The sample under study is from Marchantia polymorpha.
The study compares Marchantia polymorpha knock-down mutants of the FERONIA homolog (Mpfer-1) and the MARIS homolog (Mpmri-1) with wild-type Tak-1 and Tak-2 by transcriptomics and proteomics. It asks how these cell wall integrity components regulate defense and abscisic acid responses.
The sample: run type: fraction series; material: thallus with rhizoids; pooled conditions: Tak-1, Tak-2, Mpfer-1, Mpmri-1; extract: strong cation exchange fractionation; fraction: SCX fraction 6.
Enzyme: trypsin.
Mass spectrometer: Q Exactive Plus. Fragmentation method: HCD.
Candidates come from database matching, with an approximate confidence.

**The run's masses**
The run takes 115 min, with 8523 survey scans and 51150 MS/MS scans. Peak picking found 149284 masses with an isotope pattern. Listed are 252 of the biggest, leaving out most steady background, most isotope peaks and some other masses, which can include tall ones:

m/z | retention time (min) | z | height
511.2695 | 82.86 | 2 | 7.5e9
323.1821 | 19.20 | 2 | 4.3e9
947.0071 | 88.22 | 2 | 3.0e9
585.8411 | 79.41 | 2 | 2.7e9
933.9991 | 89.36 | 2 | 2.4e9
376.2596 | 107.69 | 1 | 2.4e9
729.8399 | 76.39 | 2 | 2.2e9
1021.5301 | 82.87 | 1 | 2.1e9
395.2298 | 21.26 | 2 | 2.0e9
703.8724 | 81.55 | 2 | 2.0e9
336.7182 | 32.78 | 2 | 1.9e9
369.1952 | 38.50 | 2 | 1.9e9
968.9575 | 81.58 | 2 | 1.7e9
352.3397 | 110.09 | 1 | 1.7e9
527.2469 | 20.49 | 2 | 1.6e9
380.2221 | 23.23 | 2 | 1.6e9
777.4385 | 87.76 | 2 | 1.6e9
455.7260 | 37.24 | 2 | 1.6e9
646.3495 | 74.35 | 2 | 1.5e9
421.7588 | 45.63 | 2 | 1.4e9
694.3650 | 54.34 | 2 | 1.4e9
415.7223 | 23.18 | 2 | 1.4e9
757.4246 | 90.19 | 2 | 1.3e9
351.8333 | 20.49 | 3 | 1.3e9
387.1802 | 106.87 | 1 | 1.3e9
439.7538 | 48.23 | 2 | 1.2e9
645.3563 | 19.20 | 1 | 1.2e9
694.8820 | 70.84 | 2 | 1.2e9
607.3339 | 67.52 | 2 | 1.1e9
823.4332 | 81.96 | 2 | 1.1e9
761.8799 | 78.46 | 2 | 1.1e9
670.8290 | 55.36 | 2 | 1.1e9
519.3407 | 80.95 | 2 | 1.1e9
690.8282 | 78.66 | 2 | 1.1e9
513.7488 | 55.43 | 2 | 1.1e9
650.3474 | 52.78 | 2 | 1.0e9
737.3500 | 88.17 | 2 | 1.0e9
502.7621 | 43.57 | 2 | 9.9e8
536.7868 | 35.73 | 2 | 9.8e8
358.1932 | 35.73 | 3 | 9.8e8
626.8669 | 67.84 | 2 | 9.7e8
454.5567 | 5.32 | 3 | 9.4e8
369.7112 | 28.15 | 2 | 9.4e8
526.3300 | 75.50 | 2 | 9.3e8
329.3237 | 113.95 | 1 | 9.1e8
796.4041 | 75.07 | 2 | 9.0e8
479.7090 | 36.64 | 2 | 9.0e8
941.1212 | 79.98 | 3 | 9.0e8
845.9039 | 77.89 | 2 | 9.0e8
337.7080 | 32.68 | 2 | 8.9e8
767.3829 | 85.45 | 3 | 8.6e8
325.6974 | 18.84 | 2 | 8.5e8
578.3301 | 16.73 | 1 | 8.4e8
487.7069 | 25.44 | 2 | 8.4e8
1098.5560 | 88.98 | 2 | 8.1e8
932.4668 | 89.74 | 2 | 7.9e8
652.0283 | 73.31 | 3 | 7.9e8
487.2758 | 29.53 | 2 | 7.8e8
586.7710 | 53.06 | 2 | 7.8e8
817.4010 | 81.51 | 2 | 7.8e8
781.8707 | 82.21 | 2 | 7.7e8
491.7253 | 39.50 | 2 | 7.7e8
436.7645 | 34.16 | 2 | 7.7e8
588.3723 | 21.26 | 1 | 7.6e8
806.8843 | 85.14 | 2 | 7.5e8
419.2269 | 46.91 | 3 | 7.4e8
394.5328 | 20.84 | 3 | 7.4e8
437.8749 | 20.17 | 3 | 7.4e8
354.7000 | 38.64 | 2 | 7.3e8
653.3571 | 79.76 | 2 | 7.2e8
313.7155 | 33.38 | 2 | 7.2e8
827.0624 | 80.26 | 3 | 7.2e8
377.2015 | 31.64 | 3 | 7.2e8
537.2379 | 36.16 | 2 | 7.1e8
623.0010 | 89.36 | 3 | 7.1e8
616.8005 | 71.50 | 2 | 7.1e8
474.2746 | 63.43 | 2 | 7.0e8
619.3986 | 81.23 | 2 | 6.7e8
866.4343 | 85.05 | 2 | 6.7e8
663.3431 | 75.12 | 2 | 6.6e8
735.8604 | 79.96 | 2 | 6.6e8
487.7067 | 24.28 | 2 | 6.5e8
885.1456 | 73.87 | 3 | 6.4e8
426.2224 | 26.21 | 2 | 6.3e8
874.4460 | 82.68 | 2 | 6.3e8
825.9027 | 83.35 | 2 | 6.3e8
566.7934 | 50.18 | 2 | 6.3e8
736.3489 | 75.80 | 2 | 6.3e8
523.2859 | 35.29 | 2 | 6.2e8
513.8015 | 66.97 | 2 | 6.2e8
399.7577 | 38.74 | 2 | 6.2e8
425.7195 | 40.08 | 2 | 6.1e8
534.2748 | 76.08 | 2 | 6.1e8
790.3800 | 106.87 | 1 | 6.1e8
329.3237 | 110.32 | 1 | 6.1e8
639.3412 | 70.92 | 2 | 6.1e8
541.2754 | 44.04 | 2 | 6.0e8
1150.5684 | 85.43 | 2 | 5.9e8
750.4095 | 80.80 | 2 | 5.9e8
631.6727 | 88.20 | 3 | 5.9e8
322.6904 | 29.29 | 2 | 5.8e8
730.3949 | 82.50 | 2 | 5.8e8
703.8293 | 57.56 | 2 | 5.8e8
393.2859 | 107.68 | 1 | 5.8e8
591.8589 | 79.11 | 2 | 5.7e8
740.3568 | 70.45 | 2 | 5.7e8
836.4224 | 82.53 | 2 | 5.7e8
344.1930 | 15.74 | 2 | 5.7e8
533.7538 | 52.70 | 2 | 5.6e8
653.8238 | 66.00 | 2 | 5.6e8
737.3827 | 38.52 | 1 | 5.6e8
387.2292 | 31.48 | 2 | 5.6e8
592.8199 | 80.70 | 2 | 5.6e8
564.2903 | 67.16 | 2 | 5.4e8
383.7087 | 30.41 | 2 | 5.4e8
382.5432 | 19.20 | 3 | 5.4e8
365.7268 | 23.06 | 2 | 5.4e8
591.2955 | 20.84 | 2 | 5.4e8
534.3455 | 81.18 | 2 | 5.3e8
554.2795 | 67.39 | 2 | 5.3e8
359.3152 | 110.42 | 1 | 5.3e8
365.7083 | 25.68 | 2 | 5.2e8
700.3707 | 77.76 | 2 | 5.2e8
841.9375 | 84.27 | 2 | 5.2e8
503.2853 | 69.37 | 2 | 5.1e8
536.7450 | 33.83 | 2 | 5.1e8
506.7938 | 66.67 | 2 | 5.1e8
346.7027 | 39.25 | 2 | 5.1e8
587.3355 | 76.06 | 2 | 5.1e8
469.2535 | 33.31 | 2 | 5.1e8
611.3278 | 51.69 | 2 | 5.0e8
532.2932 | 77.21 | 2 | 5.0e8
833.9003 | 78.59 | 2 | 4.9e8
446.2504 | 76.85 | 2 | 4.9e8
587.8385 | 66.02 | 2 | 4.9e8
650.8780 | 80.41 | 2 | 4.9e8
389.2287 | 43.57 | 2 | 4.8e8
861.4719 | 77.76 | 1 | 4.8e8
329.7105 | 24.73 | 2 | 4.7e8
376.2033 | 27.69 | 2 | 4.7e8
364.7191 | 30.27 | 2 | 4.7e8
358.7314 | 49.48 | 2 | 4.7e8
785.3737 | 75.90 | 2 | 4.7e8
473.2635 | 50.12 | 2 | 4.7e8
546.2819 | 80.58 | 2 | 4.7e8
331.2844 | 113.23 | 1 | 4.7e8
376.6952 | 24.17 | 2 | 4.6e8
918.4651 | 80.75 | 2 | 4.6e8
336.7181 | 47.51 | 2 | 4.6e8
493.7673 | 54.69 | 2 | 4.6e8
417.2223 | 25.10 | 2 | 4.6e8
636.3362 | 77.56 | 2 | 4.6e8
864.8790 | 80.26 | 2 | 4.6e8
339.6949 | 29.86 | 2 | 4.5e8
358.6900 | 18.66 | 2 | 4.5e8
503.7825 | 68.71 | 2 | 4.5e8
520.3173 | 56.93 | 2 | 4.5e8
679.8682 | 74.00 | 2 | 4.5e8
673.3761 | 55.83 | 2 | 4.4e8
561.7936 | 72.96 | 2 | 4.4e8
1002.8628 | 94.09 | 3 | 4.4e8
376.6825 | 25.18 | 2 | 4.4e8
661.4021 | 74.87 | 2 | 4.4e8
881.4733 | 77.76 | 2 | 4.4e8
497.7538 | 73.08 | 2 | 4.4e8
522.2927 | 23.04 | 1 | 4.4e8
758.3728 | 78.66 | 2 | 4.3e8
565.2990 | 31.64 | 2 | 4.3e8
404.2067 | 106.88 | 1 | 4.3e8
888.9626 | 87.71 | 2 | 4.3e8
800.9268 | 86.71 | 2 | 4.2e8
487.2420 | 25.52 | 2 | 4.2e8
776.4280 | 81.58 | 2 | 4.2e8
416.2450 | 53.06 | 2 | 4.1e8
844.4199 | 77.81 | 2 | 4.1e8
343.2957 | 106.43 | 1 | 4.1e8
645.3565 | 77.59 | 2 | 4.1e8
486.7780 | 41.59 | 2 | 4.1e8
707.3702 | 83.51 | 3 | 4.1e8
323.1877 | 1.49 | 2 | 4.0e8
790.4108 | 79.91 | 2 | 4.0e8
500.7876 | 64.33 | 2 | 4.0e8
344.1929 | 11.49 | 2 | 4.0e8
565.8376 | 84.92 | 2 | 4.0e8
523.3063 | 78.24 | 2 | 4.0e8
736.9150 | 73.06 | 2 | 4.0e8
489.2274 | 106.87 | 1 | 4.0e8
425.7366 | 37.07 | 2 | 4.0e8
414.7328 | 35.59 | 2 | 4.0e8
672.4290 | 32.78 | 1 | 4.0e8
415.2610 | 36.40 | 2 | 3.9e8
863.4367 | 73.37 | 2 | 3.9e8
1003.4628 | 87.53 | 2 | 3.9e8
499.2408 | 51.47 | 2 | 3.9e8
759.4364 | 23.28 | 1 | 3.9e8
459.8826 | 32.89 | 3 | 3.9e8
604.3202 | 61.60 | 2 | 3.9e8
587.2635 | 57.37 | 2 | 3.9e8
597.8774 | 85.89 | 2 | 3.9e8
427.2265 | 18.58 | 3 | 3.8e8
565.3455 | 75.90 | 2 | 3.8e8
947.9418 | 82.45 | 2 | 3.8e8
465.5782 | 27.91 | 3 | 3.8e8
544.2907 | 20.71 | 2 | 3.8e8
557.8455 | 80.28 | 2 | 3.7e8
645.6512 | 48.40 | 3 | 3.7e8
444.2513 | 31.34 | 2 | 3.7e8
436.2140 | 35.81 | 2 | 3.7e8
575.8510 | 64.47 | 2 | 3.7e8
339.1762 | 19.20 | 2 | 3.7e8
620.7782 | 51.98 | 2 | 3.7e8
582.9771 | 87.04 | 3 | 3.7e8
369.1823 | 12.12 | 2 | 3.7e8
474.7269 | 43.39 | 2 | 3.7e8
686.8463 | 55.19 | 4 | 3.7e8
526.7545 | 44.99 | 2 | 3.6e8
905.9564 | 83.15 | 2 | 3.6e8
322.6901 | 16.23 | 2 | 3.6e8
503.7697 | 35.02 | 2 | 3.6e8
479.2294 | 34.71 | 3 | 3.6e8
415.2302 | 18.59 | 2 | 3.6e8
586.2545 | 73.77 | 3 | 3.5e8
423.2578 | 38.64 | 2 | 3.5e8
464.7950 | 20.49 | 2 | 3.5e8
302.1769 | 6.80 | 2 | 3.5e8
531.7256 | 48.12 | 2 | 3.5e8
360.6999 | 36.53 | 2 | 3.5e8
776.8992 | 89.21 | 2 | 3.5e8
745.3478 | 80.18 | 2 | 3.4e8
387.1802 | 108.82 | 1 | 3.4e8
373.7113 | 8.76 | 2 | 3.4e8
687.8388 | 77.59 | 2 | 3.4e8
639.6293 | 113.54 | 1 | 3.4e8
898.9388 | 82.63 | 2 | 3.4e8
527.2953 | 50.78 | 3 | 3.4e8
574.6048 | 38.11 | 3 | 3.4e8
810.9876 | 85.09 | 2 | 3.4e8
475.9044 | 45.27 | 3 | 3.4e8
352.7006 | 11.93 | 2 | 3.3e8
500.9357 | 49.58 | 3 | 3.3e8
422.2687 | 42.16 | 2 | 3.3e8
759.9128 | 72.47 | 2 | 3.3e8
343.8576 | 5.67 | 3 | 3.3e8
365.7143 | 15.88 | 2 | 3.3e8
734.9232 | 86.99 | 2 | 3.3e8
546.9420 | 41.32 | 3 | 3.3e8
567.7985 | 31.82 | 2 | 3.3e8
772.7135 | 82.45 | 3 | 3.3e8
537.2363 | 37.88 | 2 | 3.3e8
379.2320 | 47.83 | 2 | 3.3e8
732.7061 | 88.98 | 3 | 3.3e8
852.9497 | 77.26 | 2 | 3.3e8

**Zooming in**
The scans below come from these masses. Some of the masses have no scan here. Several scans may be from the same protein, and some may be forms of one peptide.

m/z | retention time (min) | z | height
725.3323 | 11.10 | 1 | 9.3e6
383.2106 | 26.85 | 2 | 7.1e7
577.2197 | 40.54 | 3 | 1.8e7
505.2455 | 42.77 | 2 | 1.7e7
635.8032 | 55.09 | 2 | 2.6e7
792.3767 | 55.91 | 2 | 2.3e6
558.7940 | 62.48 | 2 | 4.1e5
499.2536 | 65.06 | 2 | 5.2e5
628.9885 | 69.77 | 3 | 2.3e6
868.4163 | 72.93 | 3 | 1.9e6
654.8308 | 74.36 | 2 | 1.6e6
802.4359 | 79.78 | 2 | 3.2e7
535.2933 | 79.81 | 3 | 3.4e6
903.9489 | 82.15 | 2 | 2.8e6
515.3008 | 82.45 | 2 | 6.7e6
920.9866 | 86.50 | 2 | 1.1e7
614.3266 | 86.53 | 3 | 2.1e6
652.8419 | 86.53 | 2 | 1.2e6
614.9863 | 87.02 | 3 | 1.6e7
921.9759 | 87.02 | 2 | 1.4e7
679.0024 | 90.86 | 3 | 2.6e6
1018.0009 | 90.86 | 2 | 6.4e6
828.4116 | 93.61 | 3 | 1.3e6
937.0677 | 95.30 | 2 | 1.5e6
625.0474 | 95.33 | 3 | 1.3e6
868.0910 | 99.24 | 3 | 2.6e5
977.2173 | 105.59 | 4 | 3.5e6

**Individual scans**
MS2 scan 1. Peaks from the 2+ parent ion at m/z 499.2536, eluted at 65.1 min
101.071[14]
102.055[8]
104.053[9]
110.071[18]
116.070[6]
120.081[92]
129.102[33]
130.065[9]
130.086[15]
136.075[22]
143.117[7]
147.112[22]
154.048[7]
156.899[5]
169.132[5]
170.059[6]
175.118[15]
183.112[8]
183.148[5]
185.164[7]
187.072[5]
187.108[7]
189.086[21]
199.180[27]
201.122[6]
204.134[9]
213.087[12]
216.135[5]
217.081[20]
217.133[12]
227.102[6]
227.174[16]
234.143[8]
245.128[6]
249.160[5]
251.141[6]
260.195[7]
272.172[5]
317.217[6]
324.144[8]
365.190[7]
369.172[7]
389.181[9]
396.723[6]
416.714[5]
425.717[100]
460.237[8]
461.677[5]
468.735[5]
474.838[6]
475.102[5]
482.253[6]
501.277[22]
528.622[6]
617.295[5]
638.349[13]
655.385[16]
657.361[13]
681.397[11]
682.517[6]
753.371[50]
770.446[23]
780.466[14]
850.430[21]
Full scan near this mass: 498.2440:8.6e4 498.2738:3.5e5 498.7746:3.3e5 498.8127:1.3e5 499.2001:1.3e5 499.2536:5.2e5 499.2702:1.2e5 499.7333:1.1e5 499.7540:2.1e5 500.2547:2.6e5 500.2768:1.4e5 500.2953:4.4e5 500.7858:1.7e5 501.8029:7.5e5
Peaks accounted for:
mz,ion
120.081,immonium F
129.102,y1-H2O
130.086,y1-NH3
147.112,y1
183.112,internal-VT-H2O
201.122,internal-VT
213.087,internal-PN(deam)
216.135,y2-H2O
217.133,a2
234.143,y2
245.128,b2
416.714,y8-H2O++
425.717,y8++
482.253,y4
617.295,b6
638.349,y6
753.371,y7
850.430,y8
Shortlist: {"FPN(deam)GVTFSK": 0.99}
Protein: Strictosidine synthase conserved region domain-containing protein (AXG93_2772s1150, A0A176WIK1)

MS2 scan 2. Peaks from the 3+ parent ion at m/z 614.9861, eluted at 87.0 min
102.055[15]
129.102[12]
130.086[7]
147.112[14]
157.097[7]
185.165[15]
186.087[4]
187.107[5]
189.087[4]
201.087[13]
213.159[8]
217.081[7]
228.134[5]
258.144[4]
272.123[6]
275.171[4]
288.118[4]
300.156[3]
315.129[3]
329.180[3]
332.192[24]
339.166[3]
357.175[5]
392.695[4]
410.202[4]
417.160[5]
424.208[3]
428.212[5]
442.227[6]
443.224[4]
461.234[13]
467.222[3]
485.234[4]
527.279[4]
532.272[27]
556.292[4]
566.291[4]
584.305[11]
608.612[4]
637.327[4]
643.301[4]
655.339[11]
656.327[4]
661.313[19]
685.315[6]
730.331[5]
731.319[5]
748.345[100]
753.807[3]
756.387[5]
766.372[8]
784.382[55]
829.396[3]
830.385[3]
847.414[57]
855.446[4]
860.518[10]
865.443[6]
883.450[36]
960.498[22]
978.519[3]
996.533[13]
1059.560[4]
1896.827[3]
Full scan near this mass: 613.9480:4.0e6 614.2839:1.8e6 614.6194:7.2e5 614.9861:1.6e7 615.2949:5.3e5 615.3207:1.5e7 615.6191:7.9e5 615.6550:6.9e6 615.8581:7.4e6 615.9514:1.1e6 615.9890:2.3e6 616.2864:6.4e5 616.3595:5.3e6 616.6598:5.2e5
Peaks accounted for:
mz,ion
102.055,immonium E
129.102,a2
130.086,y1-NH3
147.112,y1
157.097,b2
185.165,internal-VL-CO
186.087,internal-GQ
187.107,internal-VS
189.087,internal-SE-CO
201.087,internal-AE
213.159,internal-VL
217.081,internal-SE
228.134,b3
258.144,y2-NH3
275.171,y2
288.118,internal-SEA
300.156,internal-AEV
315.129,internal-EGQ
329.180,a4
332.192,y3
339.166,b4-H2O
357.175,b4
417.160,internal-SEAE
424.208,y8++
443.224,y4-H2O
461.234,y4
532.272,y5
566.291,b7-H2O
584.305,b7
637.327,b8-H2O
643.301,y6-H2O
655.339,b8
661.313,y6
730.331,y7-H2O
731.319,y7-NH3
748.345,y7
756.387,a9
766.372,b9-H2O
784.382,b9
829.396,y8-H2O
830.385,y8-NH3
847.414,y8
865.443,b10-H2O
883.450,b10
960.498,y9
978.519,b11-H2O
996.533,b11
1059.560,y10
Shortlist: {"VGAEGGLAEVLVSEAEGQK": 0.99}
Protein: Strictosidine synthase conserved region domain-containing protein (AXG93_2772s1150, A0A176WIK1)

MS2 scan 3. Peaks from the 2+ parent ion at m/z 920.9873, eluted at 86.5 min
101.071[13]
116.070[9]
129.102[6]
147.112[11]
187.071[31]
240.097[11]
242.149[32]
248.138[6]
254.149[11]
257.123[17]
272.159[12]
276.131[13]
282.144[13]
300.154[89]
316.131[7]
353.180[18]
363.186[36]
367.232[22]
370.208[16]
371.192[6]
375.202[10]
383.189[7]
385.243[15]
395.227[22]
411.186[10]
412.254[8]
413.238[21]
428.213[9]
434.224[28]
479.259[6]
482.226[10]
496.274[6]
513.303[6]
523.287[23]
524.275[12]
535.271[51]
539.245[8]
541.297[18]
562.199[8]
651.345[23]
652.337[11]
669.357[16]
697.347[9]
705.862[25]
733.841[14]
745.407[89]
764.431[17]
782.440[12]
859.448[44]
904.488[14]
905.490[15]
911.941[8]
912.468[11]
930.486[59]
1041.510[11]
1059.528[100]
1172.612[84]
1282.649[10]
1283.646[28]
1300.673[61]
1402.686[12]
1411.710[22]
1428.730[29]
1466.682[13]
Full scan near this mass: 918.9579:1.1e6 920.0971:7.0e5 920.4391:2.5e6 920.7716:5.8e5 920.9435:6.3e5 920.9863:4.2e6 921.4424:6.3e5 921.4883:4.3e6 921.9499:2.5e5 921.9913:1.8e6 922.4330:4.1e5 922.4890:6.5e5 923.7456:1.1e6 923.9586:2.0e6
Peaks accounted for:
mz,ion
101.071,immonium Q
129.102,y1-H2O
147.112,y1
187.071,b2
242.149,internal-LQ
257.123,internal-QQ
272.159,a3
282.144,b3-H2O
300.154,b3
353.180,internal-QLE-H2O
363.186,y3
370.208,internal-LQQ
371.192,internal-QLE
385.243,a4
395.227,b4-H2O
412.254,internal-GLLQ
413.238,b4
428.213,internal-LEAN
434.224,y4
513.303,a5
523.287,b5-H2O
524.275,b5-NH3
535.271,y5
541.297,b5
651.345,b6-H2O
669.357,b6
705.862,y13-H2O++
745.407,y7
764.431,b7-H2O
782.440,b7
859.448,y8
912.468,precursor-NH3++
930.486,y9
1041.510,y10-H2O
1059.528,y10
1172.612,y11
1282.649,y12-H2O
1283.646,y12-NH3
1300.673,y12
1411.710,y13-NH3
1428.730,y13
Shortlist: {"EGLLQQLEANPITASEK": 0.99}
Protein: Uncharacterized protein (AXG93_786s1100, A0A176WKF4)

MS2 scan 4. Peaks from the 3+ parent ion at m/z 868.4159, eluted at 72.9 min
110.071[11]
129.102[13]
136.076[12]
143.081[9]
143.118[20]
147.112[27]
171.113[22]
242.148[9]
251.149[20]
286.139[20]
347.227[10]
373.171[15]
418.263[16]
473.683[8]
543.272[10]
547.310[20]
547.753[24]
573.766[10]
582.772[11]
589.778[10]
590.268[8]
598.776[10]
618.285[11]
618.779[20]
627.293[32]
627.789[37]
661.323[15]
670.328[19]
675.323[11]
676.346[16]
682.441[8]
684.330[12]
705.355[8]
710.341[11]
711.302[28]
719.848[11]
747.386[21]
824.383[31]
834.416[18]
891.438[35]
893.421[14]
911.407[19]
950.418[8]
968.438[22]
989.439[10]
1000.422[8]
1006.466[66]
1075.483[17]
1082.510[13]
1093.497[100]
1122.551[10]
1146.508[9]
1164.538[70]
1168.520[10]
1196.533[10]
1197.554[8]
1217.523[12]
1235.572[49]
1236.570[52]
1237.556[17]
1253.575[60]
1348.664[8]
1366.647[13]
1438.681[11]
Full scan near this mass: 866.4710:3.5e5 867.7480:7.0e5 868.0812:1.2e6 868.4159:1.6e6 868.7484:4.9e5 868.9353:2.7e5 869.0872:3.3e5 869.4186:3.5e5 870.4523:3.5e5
Peaks accounted for:
mz,ion
110.071,immonium H
129.102,y1-H2O
143.081,internal-AA
143.118,internal-GL-CO
147.112,y1
171.113,internal-GL
242.148,internal-GLA
251.149,b2
286.139,internal-GDL
347.227,y3
373.171,internal-SGDL
418.263,y4
547.310,y5
573.766,y12-H2O++
582.772,y12++
589.778,b12-H2O++
590.268,b12-NH3++
598.776,b12++
618.285,y13++
618.779,b13-NH3++
627.293,b13++
627.789,b13++ isotope
675.323,b14-NH3++
676.346,y6
710.341,b15-H2O++
711.302,b7
747.386,y7
824.383,b8
834.416,y8
891.438,y9
893.421,b9-H2O
911.407,b9
950.418,b10-H2O
968.438,b10
989.439,y10-NH3
1006.466,y10
1075.483,y11-H2O
1093.497,y11
1146.508,y12-H2O
1164.538,y12
1196.533,b12
1235.572,y13
1236.570,y13 isotope
1253.575,b13
1348.664,y14
1366.647,b14
Shortlist: {"LHSNSGDLSGLDGLAASN(deam)GSAEEATVK selected as M+2": 0.90}
Protein: Pantothenate kinase 2 (Mp_3g24740, A0AAF6B4G1)

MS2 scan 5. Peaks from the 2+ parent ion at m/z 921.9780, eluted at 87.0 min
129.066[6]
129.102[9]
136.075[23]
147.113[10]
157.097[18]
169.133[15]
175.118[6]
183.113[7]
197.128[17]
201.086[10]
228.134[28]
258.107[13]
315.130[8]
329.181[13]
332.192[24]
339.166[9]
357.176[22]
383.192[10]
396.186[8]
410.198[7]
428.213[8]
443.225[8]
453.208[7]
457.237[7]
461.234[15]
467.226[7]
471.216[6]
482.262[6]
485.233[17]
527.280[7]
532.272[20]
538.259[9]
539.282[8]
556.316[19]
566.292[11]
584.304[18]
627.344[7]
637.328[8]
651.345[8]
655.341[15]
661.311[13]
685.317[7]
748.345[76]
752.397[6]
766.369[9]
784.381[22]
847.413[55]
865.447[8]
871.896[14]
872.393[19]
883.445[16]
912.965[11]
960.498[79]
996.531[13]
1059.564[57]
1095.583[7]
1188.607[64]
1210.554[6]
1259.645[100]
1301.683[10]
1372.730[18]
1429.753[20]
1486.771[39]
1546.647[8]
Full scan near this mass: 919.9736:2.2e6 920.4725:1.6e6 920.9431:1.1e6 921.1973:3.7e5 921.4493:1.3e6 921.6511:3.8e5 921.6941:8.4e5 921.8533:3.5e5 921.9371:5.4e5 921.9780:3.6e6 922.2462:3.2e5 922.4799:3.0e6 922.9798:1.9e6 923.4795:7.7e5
The same neutral mass as scan 2, at another charge and at about the same time. The peaks in common include scan 2's y3, y4, y5, y6, y7, y8, y9 and y10.
Peaks accounted for:
mz,ion
129.066,internal-GA
129.102,a2
147.113,y1
157.097,b2
201.086,internal-AE
228.134,b3
258.107,internal-GAE
315.130,internal-EGQ
329.181,a4
332.192,y3
339.166,b4-H2O
357.176,b4
396.186,b5-H2O
443.225,y4-H2O
453.208,b6-H2O
461.234,y4
471.216,b6
532.272,y5
566.292,b7-H2O
584.304,b7
627.344,a8
637.328,b8-H2O
655.341,b8
661.311,y6
748.345,y7
766.369,b9-H2O
784.381,b9
847.413,y8
865.447,b10-H2O
883.445,b10
912.965,precursor-H2O++
960.498,y9
996.531,b11
1059.564,y10
1188.607,y11
1259.645,y12
1372.730,y13
1429.753,y14
1486.771,y15
Shortlist: {"VGAEGGLAEVLVSEAEGQK": 0.99}
Protein: Strictosidine synthase conserved region domain-containing protein (AXG93_2772s1150, A0A176WIK1)

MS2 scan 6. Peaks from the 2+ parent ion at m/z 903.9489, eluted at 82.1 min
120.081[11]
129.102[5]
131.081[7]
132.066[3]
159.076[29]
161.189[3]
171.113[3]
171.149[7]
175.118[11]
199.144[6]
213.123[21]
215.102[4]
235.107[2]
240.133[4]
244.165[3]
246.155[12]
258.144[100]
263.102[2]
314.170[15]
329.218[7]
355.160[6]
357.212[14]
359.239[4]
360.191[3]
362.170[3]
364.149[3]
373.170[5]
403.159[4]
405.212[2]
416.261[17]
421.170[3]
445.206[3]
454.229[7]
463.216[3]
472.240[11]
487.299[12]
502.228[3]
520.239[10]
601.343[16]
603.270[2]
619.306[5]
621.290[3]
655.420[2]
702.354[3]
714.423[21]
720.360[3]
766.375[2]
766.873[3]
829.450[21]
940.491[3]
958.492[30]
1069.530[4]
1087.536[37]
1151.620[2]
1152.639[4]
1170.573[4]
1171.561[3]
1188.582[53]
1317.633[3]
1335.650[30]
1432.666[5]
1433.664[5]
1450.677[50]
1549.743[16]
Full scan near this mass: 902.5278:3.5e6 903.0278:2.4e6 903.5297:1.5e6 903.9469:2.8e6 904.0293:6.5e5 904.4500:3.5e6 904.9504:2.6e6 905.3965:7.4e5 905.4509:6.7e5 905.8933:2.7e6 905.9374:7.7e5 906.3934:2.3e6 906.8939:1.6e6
Peaks accounted for:
mz,ion
120.081,immonium F
131.081,a2
159.076,b2
171.113,internal-AV
171.149,internal-VV-CO
175.118,y1
199.144,internal-VV
215.102,internal-VD
235.107,internal-DF-CO
240.133,b3-H2O
246.155,y2
258.144,b3
263.102,internal-DF
314.170,internal-VVD
329.218,a4
357.212,b4
359.239,y3
362.170,internal-VDF
364.149,internal-DFT
416.261,y4
454.229,b5-H2O
463.216,internal-VDFT
472.240,b5
487.299,y5
601.343,y6
619.306,b6
714.423,y7
720.360,b7
766.375,y14-H2O++
766.873,y14-H2O++ isotope
829.450,y8
958.492,y9
1069.530,y10-H2O
1087.536,y10
1170.573,y11-H2O
1171.561,y11-NH3
1188.582,y11
1317.633,y12-H2O
1335.650,y12
1432.666,y13-H2O
1433.664,y13-H2O isotope
1450.677,y13
1549.743,y14
Shortlist: {"SAVVDFTEEDLNAGLAR": 0.99}
Protein: Uncharacterized protein (AXG93_3426s1170, A0A176VC39)

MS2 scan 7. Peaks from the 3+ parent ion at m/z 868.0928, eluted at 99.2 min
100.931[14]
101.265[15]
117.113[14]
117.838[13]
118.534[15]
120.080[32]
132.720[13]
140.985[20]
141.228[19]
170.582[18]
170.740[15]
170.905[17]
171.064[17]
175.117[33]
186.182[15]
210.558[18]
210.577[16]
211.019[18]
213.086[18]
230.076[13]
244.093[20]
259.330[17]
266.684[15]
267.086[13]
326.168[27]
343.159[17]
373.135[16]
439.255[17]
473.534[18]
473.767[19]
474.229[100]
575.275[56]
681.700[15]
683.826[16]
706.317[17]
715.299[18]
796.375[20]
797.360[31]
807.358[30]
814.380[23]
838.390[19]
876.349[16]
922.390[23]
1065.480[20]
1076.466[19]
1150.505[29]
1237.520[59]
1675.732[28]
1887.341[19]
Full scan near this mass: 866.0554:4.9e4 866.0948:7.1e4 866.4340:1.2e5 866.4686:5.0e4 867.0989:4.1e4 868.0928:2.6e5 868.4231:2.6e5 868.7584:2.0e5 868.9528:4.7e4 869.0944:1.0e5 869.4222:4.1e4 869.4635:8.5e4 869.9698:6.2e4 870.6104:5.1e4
Peaks accounted for:
mz,ion
175.117,y1
213.086,internal-PD
244.093,b2
326.168,internal-LPD
373.135,b3
439.255,internal-LPDL
474.229,y4
575.275,y5
706.317,y6
796.375,b8-H2O
797.360,b8-NH3
807.358,y7
814.380,b8
838.390,y15++
922.390,y8
1150.505,y10
1237.520,y11
Shortlist: {"ENEASLAVLPDLLSDLDTMTPSDR": 0.99}
Protein: Pantothenate kinase 2 (Mp_3g24740, A0AAF6B4G1)

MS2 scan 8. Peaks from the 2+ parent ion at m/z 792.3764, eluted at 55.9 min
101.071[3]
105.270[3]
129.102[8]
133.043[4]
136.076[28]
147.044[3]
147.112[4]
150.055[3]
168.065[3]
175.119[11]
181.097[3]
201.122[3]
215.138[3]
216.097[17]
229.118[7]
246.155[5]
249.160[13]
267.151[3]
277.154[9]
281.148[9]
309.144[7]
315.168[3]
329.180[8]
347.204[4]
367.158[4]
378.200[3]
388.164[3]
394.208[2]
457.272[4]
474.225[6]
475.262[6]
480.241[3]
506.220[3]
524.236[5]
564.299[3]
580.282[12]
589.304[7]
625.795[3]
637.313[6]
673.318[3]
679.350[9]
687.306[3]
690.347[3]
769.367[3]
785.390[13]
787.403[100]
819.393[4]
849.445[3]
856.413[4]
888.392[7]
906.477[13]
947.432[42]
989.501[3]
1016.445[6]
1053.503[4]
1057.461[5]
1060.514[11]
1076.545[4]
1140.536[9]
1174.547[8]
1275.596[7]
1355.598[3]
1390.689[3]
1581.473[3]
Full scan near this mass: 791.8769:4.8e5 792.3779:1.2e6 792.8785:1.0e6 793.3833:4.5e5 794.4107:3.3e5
Peaks accounted for:
mz,ion
101.071,immonium Q
175.119,y1
201.122,a2
229.118,b2
580.282,y5
625.795,y12-H2O++
679.350,y6
849.445,y8
906.477,y9
1053.503,y10
1076.545,y11-CH4SO
1140.536,y11
Shortlist: {"LDSQSM(ox)GGIVSNGFR": 0.95}
Protein: Uncharacterized protein (AXG93_2415s1040, A0A176VWJ9)

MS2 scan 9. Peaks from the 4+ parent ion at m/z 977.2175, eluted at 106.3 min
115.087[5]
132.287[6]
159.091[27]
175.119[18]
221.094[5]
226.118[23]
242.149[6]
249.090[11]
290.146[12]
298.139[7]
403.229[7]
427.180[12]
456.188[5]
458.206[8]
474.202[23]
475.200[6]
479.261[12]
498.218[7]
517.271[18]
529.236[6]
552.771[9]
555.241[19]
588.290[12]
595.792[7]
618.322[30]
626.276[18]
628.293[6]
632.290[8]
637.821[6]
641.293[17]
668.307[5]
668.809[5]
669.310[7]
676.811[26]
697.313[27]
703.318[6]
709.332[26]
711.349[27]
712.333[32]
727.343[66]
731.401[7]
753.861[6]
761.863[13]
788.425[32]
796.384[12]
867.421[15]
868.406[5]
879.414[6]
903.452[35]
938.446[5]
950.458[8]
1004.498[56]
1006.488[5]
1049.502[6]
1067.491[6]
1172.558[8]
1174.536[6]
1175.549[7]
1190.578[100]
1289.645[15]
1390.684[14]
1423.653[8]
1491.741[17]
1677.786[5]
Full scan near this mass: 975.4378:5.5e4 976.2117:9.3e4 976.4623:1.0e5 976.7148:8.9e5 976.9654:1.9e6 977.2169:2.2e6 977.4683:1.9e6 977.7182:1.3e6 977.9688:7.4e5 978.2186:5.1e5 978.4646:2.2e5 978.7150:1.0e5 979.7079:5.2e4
Peaks accounted for: nothing assigned
Shortlist: unassigned
Part of the spectrum fits: M(ox)TPQPGVPAEEAGAAVAAESSTGTWTTVWTDGLTNLDR (4+), giving y1 175.119, b2 249.090, y2 290.146, y3 403.229, b4 474.202, y4 517.271, y5 618.322, b7 727.343, y6 731.401, y7 788.425, y8 903.452, y9 1004.498, y10 1190.578, y11 1289.645, b15 1423.653, y13 1491.741

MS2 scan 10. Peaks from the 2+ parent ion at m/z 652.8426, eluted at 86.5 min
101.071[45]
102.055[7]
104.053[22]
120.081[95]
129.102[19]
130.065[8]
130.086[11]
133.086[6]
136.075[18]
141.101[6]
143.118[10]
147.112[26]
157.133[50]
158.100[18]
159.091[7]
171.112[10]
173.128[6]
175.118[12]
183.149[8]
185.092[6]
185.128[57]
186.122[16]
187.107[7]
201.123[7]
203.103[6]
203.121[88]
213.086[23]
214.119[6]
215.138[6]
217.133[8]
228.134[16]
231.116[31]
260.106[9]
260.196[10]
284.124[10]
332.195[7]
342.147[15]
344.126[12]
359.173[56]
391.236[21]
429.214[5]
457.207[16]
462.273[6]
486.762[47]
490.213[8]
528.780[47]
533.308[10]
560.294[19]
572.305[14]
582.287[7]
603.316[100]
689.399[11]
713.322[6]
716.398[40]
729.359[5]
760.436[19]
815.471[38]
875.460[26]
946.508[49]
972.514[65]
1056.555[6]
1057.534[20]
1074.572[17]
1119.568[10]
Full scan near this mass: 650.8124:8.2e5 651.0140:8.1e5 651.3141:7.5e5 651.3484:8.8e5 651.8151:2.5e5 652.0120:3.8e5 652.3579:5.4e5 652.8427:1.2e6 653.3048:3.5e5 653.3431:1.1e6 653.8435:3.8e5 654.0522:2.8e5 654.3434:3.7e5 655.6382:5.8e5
Peaks accounted for:
mz,ion
101.071,immonium Q
104.053,immonium M
129.102,y1-H2O
130.086,y1-NH3
147.112,y1
185.092,internal-PD-CO
203.121,a2
213.086,internal-PD
228.134,internal-VQ
231.116,b2
260.106,internal-QM
260.196,y2
342.147,b3-NH3
344.126,internal-PDM
359.173,b3
391.236,y3
457.207,internal-LPDM
490.213,b4
528.780,y9-H2O++
603.316,y5
716.398,y6
815.471,y7
946.508,y8
1056.555,y9-H2O
1057.534,y9-NH3
1074.572,y9
Shortlist: {"MVQMVLPDMLK": 0.99}
Protein: Uncharacterized protein (AXG93_3426s1170, A0A176VC39)

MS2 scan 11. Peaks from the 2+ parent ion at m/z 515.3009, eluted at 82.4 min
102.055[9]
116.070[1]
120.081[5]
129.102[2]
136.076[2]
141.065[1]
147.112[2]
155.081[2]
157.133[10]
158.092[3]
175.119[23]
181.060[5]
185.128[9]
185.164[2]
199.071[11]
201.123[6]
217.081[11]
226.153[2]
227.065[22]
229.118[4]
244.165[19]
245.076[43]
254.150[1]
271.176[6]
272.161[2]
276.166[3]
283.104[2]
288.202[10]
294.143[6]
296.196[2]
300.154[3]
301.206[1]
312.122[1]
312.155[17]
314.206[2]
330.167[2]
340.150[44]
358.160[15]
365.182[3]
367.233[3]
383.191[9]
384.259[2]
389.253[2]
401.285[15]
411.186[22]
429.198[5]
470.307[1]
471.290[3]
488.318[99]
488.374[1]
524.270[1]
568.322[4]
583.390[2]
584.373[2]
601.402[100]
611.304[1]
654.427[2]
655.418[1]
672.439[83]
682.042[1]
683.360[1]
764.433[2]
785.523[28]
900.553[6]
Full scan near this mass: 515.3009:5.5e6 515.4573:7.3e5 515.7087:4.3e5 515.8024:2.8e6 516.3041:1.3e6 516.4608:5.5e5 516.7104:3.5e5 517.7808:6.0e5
Peaks accounted for:
mz,ion
102.055,a1
157.133,internal-LA-CO
158.092,y1-NH3
175.119,y1
185.128,internal-LA
201.123,internal-LS
217.081,a2
227.065,b2-H2O
229.118,internal-DL
245.076,b2
254.150,internal-ALS-H2O
271.176,y2-NH3
272.161,internal-ALS
288.202,y2
296.196,internal-LSL-H2O
300.154,internal-DLA
301.206,y5++
314.206,internal-LSL
330.167,a3
340.150,b3-H2O
358.160,b3
384.259,y3-NH3
401.285,y3
411.186,b4-H2O
429.198,b4
470.307,y4-H2O
471.290,y4-NH3
488.318,y4
524.270,b5-H2O
583.390,y5-H2O
584.373,y5-NH3
601.402,y5
611.304,b6-H2O
654.427,y6-H2O
655.418,y6-NH3
672.439,y6
785.523,y7
900.553,y8
Shortlist: {"EDLALSLLR": 0.99}
Protein: Pantothenate kinase 2 (Mp_3g24740, A0AAF6B4G1)

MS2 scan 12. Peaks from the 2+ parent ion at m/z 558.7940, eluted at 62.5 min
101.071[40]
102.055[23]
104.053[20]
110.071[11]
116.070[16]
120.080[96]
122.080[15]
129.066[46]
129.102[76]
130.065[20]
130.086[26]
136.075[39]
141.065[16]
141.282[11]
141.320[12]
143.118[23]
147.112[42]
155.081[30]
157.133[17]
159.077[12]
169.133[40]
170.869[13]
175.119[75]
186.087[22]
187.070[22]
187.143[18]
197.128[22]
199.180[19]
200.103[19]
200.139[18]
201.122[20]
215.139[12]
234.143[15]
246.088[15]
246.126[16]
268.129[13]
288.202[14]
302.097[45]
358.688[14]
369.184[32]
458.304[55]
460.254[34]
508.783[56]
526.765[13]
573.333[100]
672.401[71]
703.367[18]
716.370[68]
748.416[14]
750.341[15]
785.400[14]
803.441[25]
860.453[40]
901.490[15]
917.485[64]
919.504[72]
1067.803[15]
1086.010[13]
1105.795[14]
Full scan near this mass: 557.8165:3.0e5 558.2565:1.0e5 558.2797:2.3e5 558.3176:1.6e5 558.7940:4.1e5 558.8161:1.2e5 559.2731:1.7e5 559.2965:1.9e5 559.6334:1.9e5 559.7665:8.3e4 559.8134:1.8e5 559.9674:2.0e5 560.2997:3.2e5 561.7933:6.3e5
Peaks accounted for:
mz,ion
101.071,a2
104.053,immonium M
129.066,b2
175.119,y1
186.087,internal-GAG
200.103,b3
246.088,internal-GGM
288.202,y2
458.304,y4
573.333,y5
672.401,y6
803.441,y7
860.453,y8
917.485,y9
Shortlist: {"AGAGGMVN(deam)GLLR": 0.99}
Protein: 16S rRNA (cytosine(967)-C(5))-methyltransferase (Mp_4g02490, A0AAF6B5I7)

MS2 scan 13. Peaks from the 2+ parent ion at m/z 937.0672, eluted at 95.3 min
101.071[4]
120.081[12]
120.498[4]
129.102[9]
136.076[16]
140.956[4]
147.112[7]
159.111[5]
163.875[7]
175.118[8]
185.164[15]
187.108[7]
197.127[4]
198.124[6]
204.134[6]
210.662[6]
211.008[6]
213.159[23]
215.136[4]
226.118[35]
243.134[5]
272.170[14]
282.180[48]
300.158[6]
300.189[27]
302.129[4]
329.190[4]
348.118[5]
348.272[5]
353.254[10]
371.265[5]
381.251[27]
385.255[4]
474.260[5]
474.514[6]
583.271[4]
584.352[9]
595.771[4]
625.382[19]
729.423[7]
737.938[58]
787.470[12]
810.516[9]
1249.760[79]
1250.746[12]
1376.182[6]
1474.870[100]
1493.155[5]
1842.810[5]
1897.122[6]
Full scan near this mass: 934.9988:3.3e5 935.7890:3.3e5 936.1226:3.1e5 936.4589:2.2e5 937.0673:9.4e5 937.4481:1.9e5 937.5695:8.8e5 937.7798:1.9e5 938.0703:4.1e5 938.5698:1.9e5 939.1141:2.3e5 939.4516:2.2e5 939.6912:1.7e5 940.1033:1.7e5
Peaks accounted for:
mz,ion
101.071,immonium Q
159.111,internal-SV-CO
175.118,y1
185.164,a2
187.108,internal-SV
197.127,internal-VP
198.124,internal-PQ-CO
213.159,b2
226.118,internal-PQ
272.170,y2
282.180,b3-H2O
300.189,b3
381.251,b4-H2O
385.255,y3
584.352,y5
625.382,y11++
729.423,y13-NH3++
737.938,y13++
787.470,y14++
810.516,y7
1249.760,y11
1474.870,y13
Shortlist: {"VLSVPQPTLQLLAQIPR": 0.99}
Protein: Strictosidine synthase conserved region domain-containing protein (AXG93_2772s1150, A0A176WIK1)

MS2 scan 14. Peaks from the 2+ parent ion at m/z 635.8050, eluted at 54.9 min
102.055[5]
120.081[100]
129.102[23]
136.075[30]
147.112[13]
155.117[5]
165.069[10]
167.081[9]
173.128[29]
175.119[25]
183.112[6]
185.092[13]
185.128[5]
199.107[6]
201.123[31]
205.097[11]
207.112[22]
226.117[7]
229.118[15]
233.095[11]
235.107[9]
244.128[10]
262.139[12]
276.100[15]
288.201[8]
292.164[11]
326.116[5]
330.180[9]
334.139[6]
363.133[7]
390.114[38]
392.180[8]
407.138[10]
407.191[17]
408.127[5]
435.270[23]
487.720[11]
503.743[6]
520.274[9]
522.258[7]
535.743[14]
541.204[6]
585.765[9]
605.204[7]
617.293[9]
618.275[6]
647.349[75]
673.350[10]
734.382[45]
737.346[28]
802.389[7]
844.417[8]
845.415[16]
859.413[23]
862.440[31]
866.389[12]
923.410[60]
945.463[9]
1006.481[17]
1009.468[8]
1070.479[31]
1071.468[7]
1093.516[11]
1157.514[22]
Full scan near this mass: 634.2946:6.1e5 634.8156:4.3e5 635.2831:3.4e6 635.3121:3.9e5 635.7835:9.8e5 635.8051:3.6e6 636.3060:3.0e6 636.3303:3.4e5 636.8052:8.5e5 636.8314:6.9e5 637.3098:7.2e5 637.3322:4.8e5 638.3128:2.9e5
Peaks accounted for:
mz,ion
102.055,immonium E
120.081,immonium F
129.102,y1-H2O
147.112,y1
173.128,a2
183.112,b2-H2O
201.123,b2
244.128,y2-H2O
262.139,y2
330.180,b3-H2O
334.139,internal-FGE
363.133,internal-SQM(ox)
503.743,y9-CH4SO++
522.258,y4
535.743,y9++
673.350,y6-CH4SO
737.346,y6
802.389,y7-CH4SO
859.413,y8-CH4SO
866.389,y7
923.410,y8
945.463,b9-CH4SO
1006.481,y9-CH4SO
1009.468,b9
1070.479,y9
1093.516,y10-CH4SO
1157.514,y10
Shortlist: {"LSFGESQM(ox)LDK": 0.99}
Protein: V-type proton ATPase subunit (AXG93_2834s1090, A0A176WF55)

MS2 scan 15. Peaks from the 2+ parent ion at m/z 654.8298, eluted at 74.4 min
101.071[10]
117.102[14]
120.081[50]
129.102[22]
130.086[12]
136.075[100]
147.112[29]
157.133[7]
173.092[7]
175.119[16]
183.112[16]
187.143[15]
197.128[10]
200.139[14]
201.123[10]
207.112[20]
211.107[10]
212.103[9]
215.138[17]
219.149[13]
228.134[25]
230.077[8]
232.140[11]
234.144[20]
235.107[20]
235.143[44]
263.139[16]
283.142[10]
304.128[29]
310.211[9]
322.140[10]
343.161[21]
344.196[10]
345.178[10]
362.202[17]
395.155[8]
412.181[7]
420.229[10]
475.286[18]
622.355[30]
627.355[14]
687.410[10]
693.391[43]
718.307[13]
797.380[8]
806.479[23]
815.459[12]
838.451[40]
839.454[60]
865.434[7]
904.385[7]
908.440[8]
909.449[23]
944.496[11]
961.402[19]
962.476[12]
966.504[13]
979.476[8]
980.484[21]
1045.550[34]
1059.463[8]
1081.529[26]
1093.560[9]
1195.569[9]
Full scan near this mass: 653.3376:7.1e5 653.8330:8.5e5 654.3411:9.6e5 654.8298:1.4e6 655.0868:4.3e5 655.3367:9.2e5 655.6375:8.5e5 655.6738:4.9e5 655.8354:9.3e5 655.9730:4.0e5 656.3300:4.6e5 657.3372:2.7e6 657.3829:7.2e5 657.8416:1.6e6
Peaks accounted for:
mz,ion
101.071,immonium Q
120.081,immonium F
129.102,y1-H2O
130.086,y1-NH3
147.112,y1
200.139,a2
211.107,b2-NH3
228.134,b2
234.144,y2
343.161,b3
344.196,y3-H2O
345.178,y3-NH3
362.202,y3
475.286,y4
622.355,y5
693.391,y6
806.479,y7
966.504,y8
1081.529,y9
1195.569,y10
Shortlist: {"LNDC(cam)LAFIQSK": 0.90}
Protein: Pantothenate kinase 2 (Mp_3g24740, A0AAF6B4G1)

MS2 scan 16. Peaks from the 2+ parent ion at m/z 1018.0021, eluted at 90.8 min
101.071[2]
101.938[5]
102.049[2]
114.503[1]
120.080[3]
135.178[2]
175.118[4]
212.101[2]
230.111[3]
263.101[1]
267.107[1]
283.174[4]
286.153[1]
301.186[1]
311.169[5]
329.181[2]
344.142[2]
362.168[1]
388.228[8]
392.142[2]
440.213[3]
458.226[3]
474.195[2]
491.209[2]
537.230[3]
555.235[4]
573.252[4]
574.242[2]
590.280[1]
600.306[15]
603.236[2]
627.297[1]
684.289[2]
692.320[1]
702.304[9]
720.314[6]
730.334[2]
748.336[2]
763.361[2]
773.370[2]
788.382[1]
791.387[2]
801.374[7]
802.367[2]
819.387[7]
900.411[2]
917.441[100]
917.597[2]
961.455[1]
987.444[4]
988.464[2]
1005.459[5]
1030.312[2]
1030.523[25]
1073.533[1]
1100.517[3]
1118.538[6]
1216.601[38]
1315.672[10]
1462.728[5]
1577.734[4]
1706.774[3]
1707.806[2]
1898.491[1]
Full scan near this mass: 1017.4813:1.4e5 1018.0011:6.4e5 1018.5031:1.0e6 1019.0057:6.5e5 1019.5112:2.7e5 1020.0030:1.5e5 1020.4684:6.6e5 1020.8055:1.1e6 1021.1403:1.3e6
Peaks accounted for:
mz,ion
101.071,a2
120.080,immonium F
175.118,y1
212.101,b3-H2O
230.111,b3
263.101,internal-DF
286.153,internal-VW
301.186,a4
311.169,b4-H2O
329.181,b4
344.142,internal-VED
362.168,internal-DFV
388.228,y3
392.142,internal-EDF
440.213,b5-H2O
458.226,b5
491.209,internal-VEDF
555.235,b6-H2O
573.252,b6
600.306,y5
692.320,a7
702.304,b7-H2O
720.314,b7
763.361,y6
791.387,a8
801.374,b8-H2O
819.387,b8
900.411,y8-NH3
917.441,y8
987.444,b9-H2O
1005.459,b9
1030.523,y9
1118.538,b10
1216.601,y10
1315.672,y11
1462.728,y12
Shortlist: {"AGTVEDFVWLPGYPDNVR": 0.99}
Protein: Strictosidine synthase conserved region domain-containing protein (AXG93_2772s1150, A0A176WIK1)

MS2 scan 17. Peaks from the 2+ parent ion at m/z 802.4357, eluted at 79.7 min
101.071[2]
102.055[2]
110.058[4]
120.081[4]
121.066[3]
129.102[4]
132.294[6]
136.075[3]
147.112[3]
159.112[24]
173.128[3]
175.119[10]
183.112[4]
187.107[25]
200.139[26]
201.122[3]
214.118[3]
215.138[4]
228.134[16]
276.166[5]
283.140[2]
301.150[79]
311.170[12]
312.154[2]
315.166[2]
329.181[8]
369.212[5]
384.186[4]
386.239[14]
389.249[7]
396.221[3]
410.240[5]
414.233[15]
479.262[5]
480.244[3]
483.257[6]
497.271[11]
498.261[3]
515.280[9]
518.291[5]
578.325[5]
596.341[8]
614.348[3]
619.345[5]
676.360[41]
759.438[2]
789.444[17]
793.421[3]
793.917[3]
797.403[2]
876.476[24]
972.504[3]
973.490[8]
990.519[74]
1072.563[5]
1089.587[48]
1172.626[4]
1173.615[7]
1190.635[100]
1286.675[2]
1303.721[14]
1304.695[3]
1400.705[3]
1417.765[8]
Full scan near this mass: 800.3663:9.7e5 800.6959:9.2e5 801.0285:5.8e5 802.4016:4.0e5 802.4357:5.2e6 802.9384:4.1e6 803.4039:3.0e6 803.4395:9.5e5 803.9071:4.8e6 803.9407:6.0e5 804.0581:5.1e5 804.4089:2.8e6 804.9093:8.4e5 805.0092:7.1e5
Peaks accounted for:
mz,ion
102.055,immonium E
159.112,a2
173.128,internal-TV-CO
175.119,y1
183.112,internal-TV-H2O
187.107,b2
200.139,internal-NI-CO
201.122,internal-TV
214.118,internal-VN
215.138,internal-IT
228.134,internal-NI
276.166,y2
283.140,b3-H2O
301.150,b3
311.170,internal-NIT-H2O
315.166,internal-TVN
329.181,internal-NIT
386.239,a4
389.249,y3
396.221,b4-H2O
414.233,b4
497.271,b5-H2O
515.280,b5
518.291,y4
596.341,b6-H2O
614.348,b6
619.345,y5
676.360,y6
789.444,y7
793.421,precursor-H2O++
793.917,precursor-NH3++
876.476,y8
972.504,y9-H2O
973.490,y9-NH3
990.519,y9
1072.563,y10-NH3
1089.587,y10
1172.626,y11-H2O
1173.615,y11-NH3
1190.635,y11
1303.721,y12
1417.765,y13
Shortlist: {"SVNITVNSIGTELTR": 0.99}
Protein: V-type proton ATPase subunit (AXG93_2834s1090, A0A176WF55)

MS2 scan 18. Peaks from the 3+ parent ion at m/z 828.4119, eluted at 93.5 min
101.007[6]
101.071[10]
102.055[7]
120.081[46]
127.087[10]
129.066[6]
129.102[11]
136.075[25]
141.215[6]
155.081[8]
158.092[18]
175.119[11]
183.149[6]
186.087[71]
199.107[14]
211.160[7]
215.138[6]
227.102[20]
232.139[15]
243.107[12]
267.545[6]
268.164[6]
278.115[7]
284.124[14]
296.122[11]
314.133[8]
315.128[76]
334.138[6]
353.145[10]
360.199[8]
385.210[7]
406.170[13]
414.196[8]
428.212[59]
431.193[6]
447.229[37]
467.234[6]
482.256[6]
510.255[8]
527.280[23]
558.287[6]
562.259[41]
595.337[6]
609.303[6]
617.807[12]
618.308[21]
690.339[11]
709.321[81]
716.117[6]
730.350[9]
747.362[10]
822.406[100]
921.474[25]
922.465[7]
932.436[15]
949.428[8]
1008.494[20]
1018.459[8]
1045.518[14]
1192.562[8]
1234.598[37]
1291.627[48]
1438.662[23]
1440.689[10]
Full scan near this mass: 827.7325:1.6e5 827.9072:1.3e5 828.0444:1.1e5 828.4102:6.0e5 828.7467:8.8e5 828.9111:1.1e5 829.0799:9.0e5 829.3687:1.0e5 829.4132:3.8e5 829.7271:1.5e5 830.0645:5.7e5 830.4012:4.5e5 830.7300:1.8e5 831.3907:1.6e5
Peaks accounted for:
mz,ion
101.071,immonium Q
102.055,immonium E
120.081,immonium F
127.087,internal-GP-CO
136.075,immonium Y
155.081,internal-GP
158.092,a2
175.119,y1
186.087,b2
199.107,internal-PE-CO
227.102,internal-PE
232.139,y2
243.107,internal-GGQ
284.124,internal-GPE
296.122,internal-PES-H2O
314.133,internal-PES
315.128,b3
360.199,y3
406.170,internal-YGGQ
428.212,b4
431.193,internal-FGPE
447.229,y4
510.255,b5-NH3
527.280,b5
562.259,y5
609.303,y11-NH3++
617.807,y11++
690.339,b6
709.321,y6
730.350,b7-NH3
747.362,b7
822.406,y7
921.474,y8
932.436,b9
1008.494,y9
1045.518,b10
1234.598,y11
1291.627,y12
Shortlist: {"NAEIVYGGQIFGPESVLFDSQGR": 0.99}
Protein: Strictosidine synthase conserved region domain-containing protein (AXG93_2772s1150, A0A176WIK1)

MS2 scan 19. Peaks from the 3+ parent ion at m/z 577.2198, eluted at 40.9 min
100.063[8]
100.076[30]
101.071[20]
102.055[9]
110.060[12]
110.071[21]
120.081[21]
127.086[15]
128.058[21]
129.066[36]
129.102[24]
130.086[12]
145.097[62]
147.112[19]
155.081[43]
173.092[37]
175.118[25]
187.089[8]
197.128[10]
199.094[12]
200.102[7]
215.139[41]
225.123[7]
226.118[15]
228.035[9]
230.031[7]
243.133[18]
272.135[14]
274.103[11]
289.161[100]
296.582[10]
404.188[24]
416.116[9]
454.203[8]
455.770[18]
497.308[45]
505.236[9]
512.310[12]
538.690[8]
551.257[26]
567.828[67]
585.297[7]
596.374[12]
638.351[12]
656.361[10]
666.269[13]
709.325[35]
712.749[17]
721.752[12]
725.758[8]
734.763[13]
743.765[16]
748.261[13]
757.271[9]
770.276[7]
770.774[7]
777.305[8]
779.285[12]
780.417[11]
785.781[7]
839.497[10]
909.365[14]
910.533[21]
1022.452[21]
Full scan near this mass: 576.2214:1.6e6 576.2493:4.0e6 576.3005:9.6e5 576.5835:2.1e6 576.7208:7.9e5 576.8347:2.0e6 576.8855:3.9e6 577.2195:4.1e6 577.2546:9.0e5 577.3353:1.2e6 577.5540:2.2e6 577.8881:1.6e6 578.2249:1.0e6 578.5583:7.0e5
Peaks accounted for: nothing assigned
Shortlist: no reliable match

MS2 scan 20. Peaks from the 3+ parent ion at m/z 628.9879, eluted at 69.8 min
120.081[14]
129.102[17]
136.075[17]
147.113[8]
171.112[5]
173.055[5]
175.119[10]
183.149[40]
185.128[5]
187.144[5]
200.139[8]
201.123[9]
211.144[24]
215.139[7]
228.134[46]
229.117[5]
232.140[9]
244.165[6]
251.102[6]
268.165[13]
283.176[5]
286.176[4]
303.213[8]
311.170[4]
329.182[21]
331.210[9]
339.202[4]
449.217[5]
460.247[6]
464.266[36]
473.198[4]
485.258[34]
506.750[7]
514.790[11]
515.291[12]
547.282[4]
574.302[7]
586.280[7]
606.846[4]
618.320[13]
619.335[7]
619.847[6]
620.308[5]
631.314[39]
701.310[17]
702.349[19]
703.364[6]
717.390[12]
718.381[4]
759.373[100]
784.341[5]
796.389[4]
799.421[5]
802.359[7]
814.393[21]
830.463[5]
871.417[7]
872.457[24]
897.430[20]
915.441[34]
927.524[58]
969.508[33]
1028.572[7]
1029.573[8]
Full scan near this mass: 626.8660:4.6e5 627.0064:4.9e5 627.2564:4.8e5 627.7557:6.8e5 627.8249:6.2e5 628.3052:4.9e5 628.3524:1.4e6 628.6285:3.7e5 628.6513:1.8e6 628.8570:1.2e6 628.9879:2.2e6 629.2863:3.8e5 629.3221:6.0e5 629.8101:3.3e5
Peaks accounted for:
mz,ion
171.112,internal-LG
173.055,b2
175.119,y1
183.149,internal-PL-CO
187.144,internal-IT-CO
201.123,internal-LD-CO
211.144,internal-PL
215.139,internal-IT
229.117,internal-LD
232.140,y2
268.165,internal-PLG
331.210,y3
339.202,internal-PLGA
449.217,b9-H2O++
460.247,y4
473.198,b5
485.258,y10++
506.750,b10++
586.280,b6
618.320,b13-H2O++
631.314,y6
701.310,b7
702.349,y7
759.373,y8
796.389,b8-H2O
814.393,b8
872.457,y9
897.430,b9-H2O
915.441,b9
969.508,y10
Shortlist: {"GDGDKLDITPLGAGNEVGR selected as M+1": 0.99}
Protein: Uncharacterized protein (AXG93_2415s1040, A0A176VWJ9)

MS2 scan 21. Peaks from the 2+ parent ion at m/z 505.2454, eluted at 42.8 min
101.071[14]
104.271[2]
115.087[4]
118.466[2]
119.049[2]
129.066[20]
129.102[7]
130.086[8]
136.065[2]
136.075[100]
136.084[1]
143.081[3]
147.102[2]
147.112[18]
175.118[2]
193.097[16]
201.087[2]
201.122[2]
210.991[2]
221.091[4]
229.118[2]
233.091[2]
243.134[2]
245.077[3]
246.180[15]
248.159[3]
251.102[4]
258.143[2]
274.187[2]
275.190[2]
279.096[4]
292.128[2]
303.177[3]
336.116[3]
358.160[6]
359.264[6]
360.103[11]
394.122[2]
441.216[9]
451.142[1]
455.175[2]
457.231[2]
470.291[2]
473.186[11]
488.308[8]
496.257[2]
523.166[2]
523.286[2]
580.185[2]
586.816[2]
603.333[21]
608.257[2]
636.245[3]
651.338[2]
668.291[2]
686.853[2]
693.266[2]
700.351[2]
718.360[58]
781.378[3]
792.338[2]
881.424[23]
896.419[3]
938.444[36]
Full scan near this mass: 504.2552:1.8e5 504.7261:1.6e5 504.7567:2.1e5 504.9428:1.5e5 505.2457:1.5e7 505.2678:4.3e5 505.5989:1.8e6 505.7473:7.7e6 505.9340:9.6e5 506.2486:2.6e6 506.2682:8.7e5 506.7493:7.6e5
Peaks accounted for: nothing assigned
Shortlist: not identified

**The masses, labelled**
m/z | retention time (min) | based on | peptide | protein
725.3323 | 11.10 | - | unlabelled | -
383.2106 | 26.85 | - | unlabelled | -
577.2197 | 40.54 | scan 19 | unlabelled | -
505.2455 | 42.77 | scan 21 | unlabelled | -
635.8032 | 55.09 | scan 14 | LSFGESQM(ox)LDK | V-type proton ATPase subunit (A0A176WF55)
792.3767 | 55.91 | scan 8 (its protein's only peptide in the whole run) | LDSQSM(ox)GGIVSNGFR | Uncharacterized protein (A0A176VWJ9) (rests on one peptide)
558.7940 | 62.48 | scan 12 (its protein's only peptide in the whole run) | AGAGGMVN(deam)GLLR | 16S rRNA (cytosine(967)-C(5))-methyltransferase (A0AAF6B5I7) (rests on one peptide)
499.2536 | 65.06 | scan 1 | FPN(deam)GVTFSK | Strictosidine synthase conserved region domain-containing protein (A0A176WIK1)
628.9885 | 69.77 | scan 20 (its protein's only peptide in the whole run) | GDGDKLDITPLGAGNEVGR selected as M+1 | Uncharacterized protein (A0A176VWJ9) (rests on one peptide)
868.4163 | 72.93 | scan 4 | LHSNSGDLSGLDGLAASN(deam)GSAEEATVK selected as M+2 | Pantothenate kinase 2 (A0AAF6B4G1)
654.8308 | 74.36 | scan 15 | LNDC(cam)LAFIQSK | Pantothenate kinase 2 (A0AAF6B4G1)
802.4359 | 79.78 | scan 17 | SVNITVNSIGTELTR | V-type proton ATPase subunit (A0A176WF55)
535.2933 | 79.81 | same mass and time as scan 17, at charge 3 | SVNITVNSIGTELTR | V-type proton ATPase subunit (A0A176WF55)
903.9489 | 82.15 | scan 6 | SAVVDFTEEDLNAGLAR | Uncharacterized protein (A0A176VC39)
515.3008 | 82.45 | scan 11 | EDLALSLLR | Pantothenate kinase 2 (A0AAF6B4G1)
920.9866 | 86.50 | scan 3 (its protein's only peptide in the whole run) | EGLLQQLEANPITASEK | Uncharacterized protein (A0A176WKF4) (rests on one peptide)
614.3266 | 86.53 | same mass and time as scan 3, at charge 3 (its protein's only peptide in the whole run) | EGLLQQLEANPITASEK | Uncharacterized protein (A0A176WKF4) (rests on one peptide)
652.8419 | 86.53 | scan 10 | MVQMVLPDMLK | Uncharacterized protein (A0A176VC39)
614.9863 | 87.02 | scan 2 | VGAEGGLAEVLVSEAEGQK | Strictosidine synthase conserved region domain-containing protein (A0A176WIK1)
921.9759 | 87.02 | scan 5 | VGAEGGLAEVLVSEAEGQK | Strictosidine synthase conserved region domain-containing protein (A0A176WIK1)
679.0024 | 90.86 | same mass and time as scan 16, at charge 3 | AGTVEDFVWLPGYPDNVR | Strictosidine synthase conserved region domain-containing protein (A0A176WIK1)
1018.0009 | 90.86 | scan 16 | AGTVEDFVWLPGYPDNVR | Strictosidine synthase conserved region domain-containing protein (A0A176WIK1)
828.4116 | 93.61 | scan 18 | NAEIVYGGQIFGPESVLFDSQGR | Strictosidine synthase conserved region domain-containing protein (A0A176WIK1)
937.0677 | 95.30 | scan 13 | VLSVPQPTLQLLAQIPR | Strictosidine synthase conserved region domain-containing protein (A0A176WIK1)
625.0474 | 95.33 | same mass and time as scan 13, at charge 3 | VLSVPQPTLQLLAQIPR | Strictosidine synthase conserved region domain-containing protein (A0A176WIK1)
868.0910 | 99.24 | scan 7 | ENEASLAVLPDLLSDLDTMTPSDR | Pantothenate kinase 2 (A0AAF6B4G1)
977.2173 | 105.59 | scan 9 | unlabelled | -

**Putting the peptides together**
- Scans 1, 2, 5, 13, 16 and 18: 5 peptides of Strictosidine synthase conserved region domain-containing protein (AXG93_2772s1150, A0A176WIK1). These scans cover residues 135-151, 159-181, 258-276, 337-345 and 370-387 of its 491 residues.
- Scans 4, 7, 11 and 15: 4 peptides of Pantothenate kinase 2 (Mp_3g24740, A0AAF6B4G1). These scans cover residues 119-129, 142-168, 338-346 and 626-649 of its 904 residues.
- Scans 6 and 10: 2 peptides of Uncharacterized protein (AXG93_3426s1170, A0A176VC39). These scans cover residues 102-118 and 167-177 of its 316 residues.
- Scans 8 and 20: 2 peptides of Uncharacterized protein (AXG93_2415s1040, A0A176VWJ9). These scans cover residues 11-29 and 589-603 of its 682 residues.
- Scans 14 and 17: 2 peptides of V-type proton ATPase subunit (AXG93_2834s1090, A0A176WF55). These scans cover residues 220-234 and 281-291 of its 351 residues.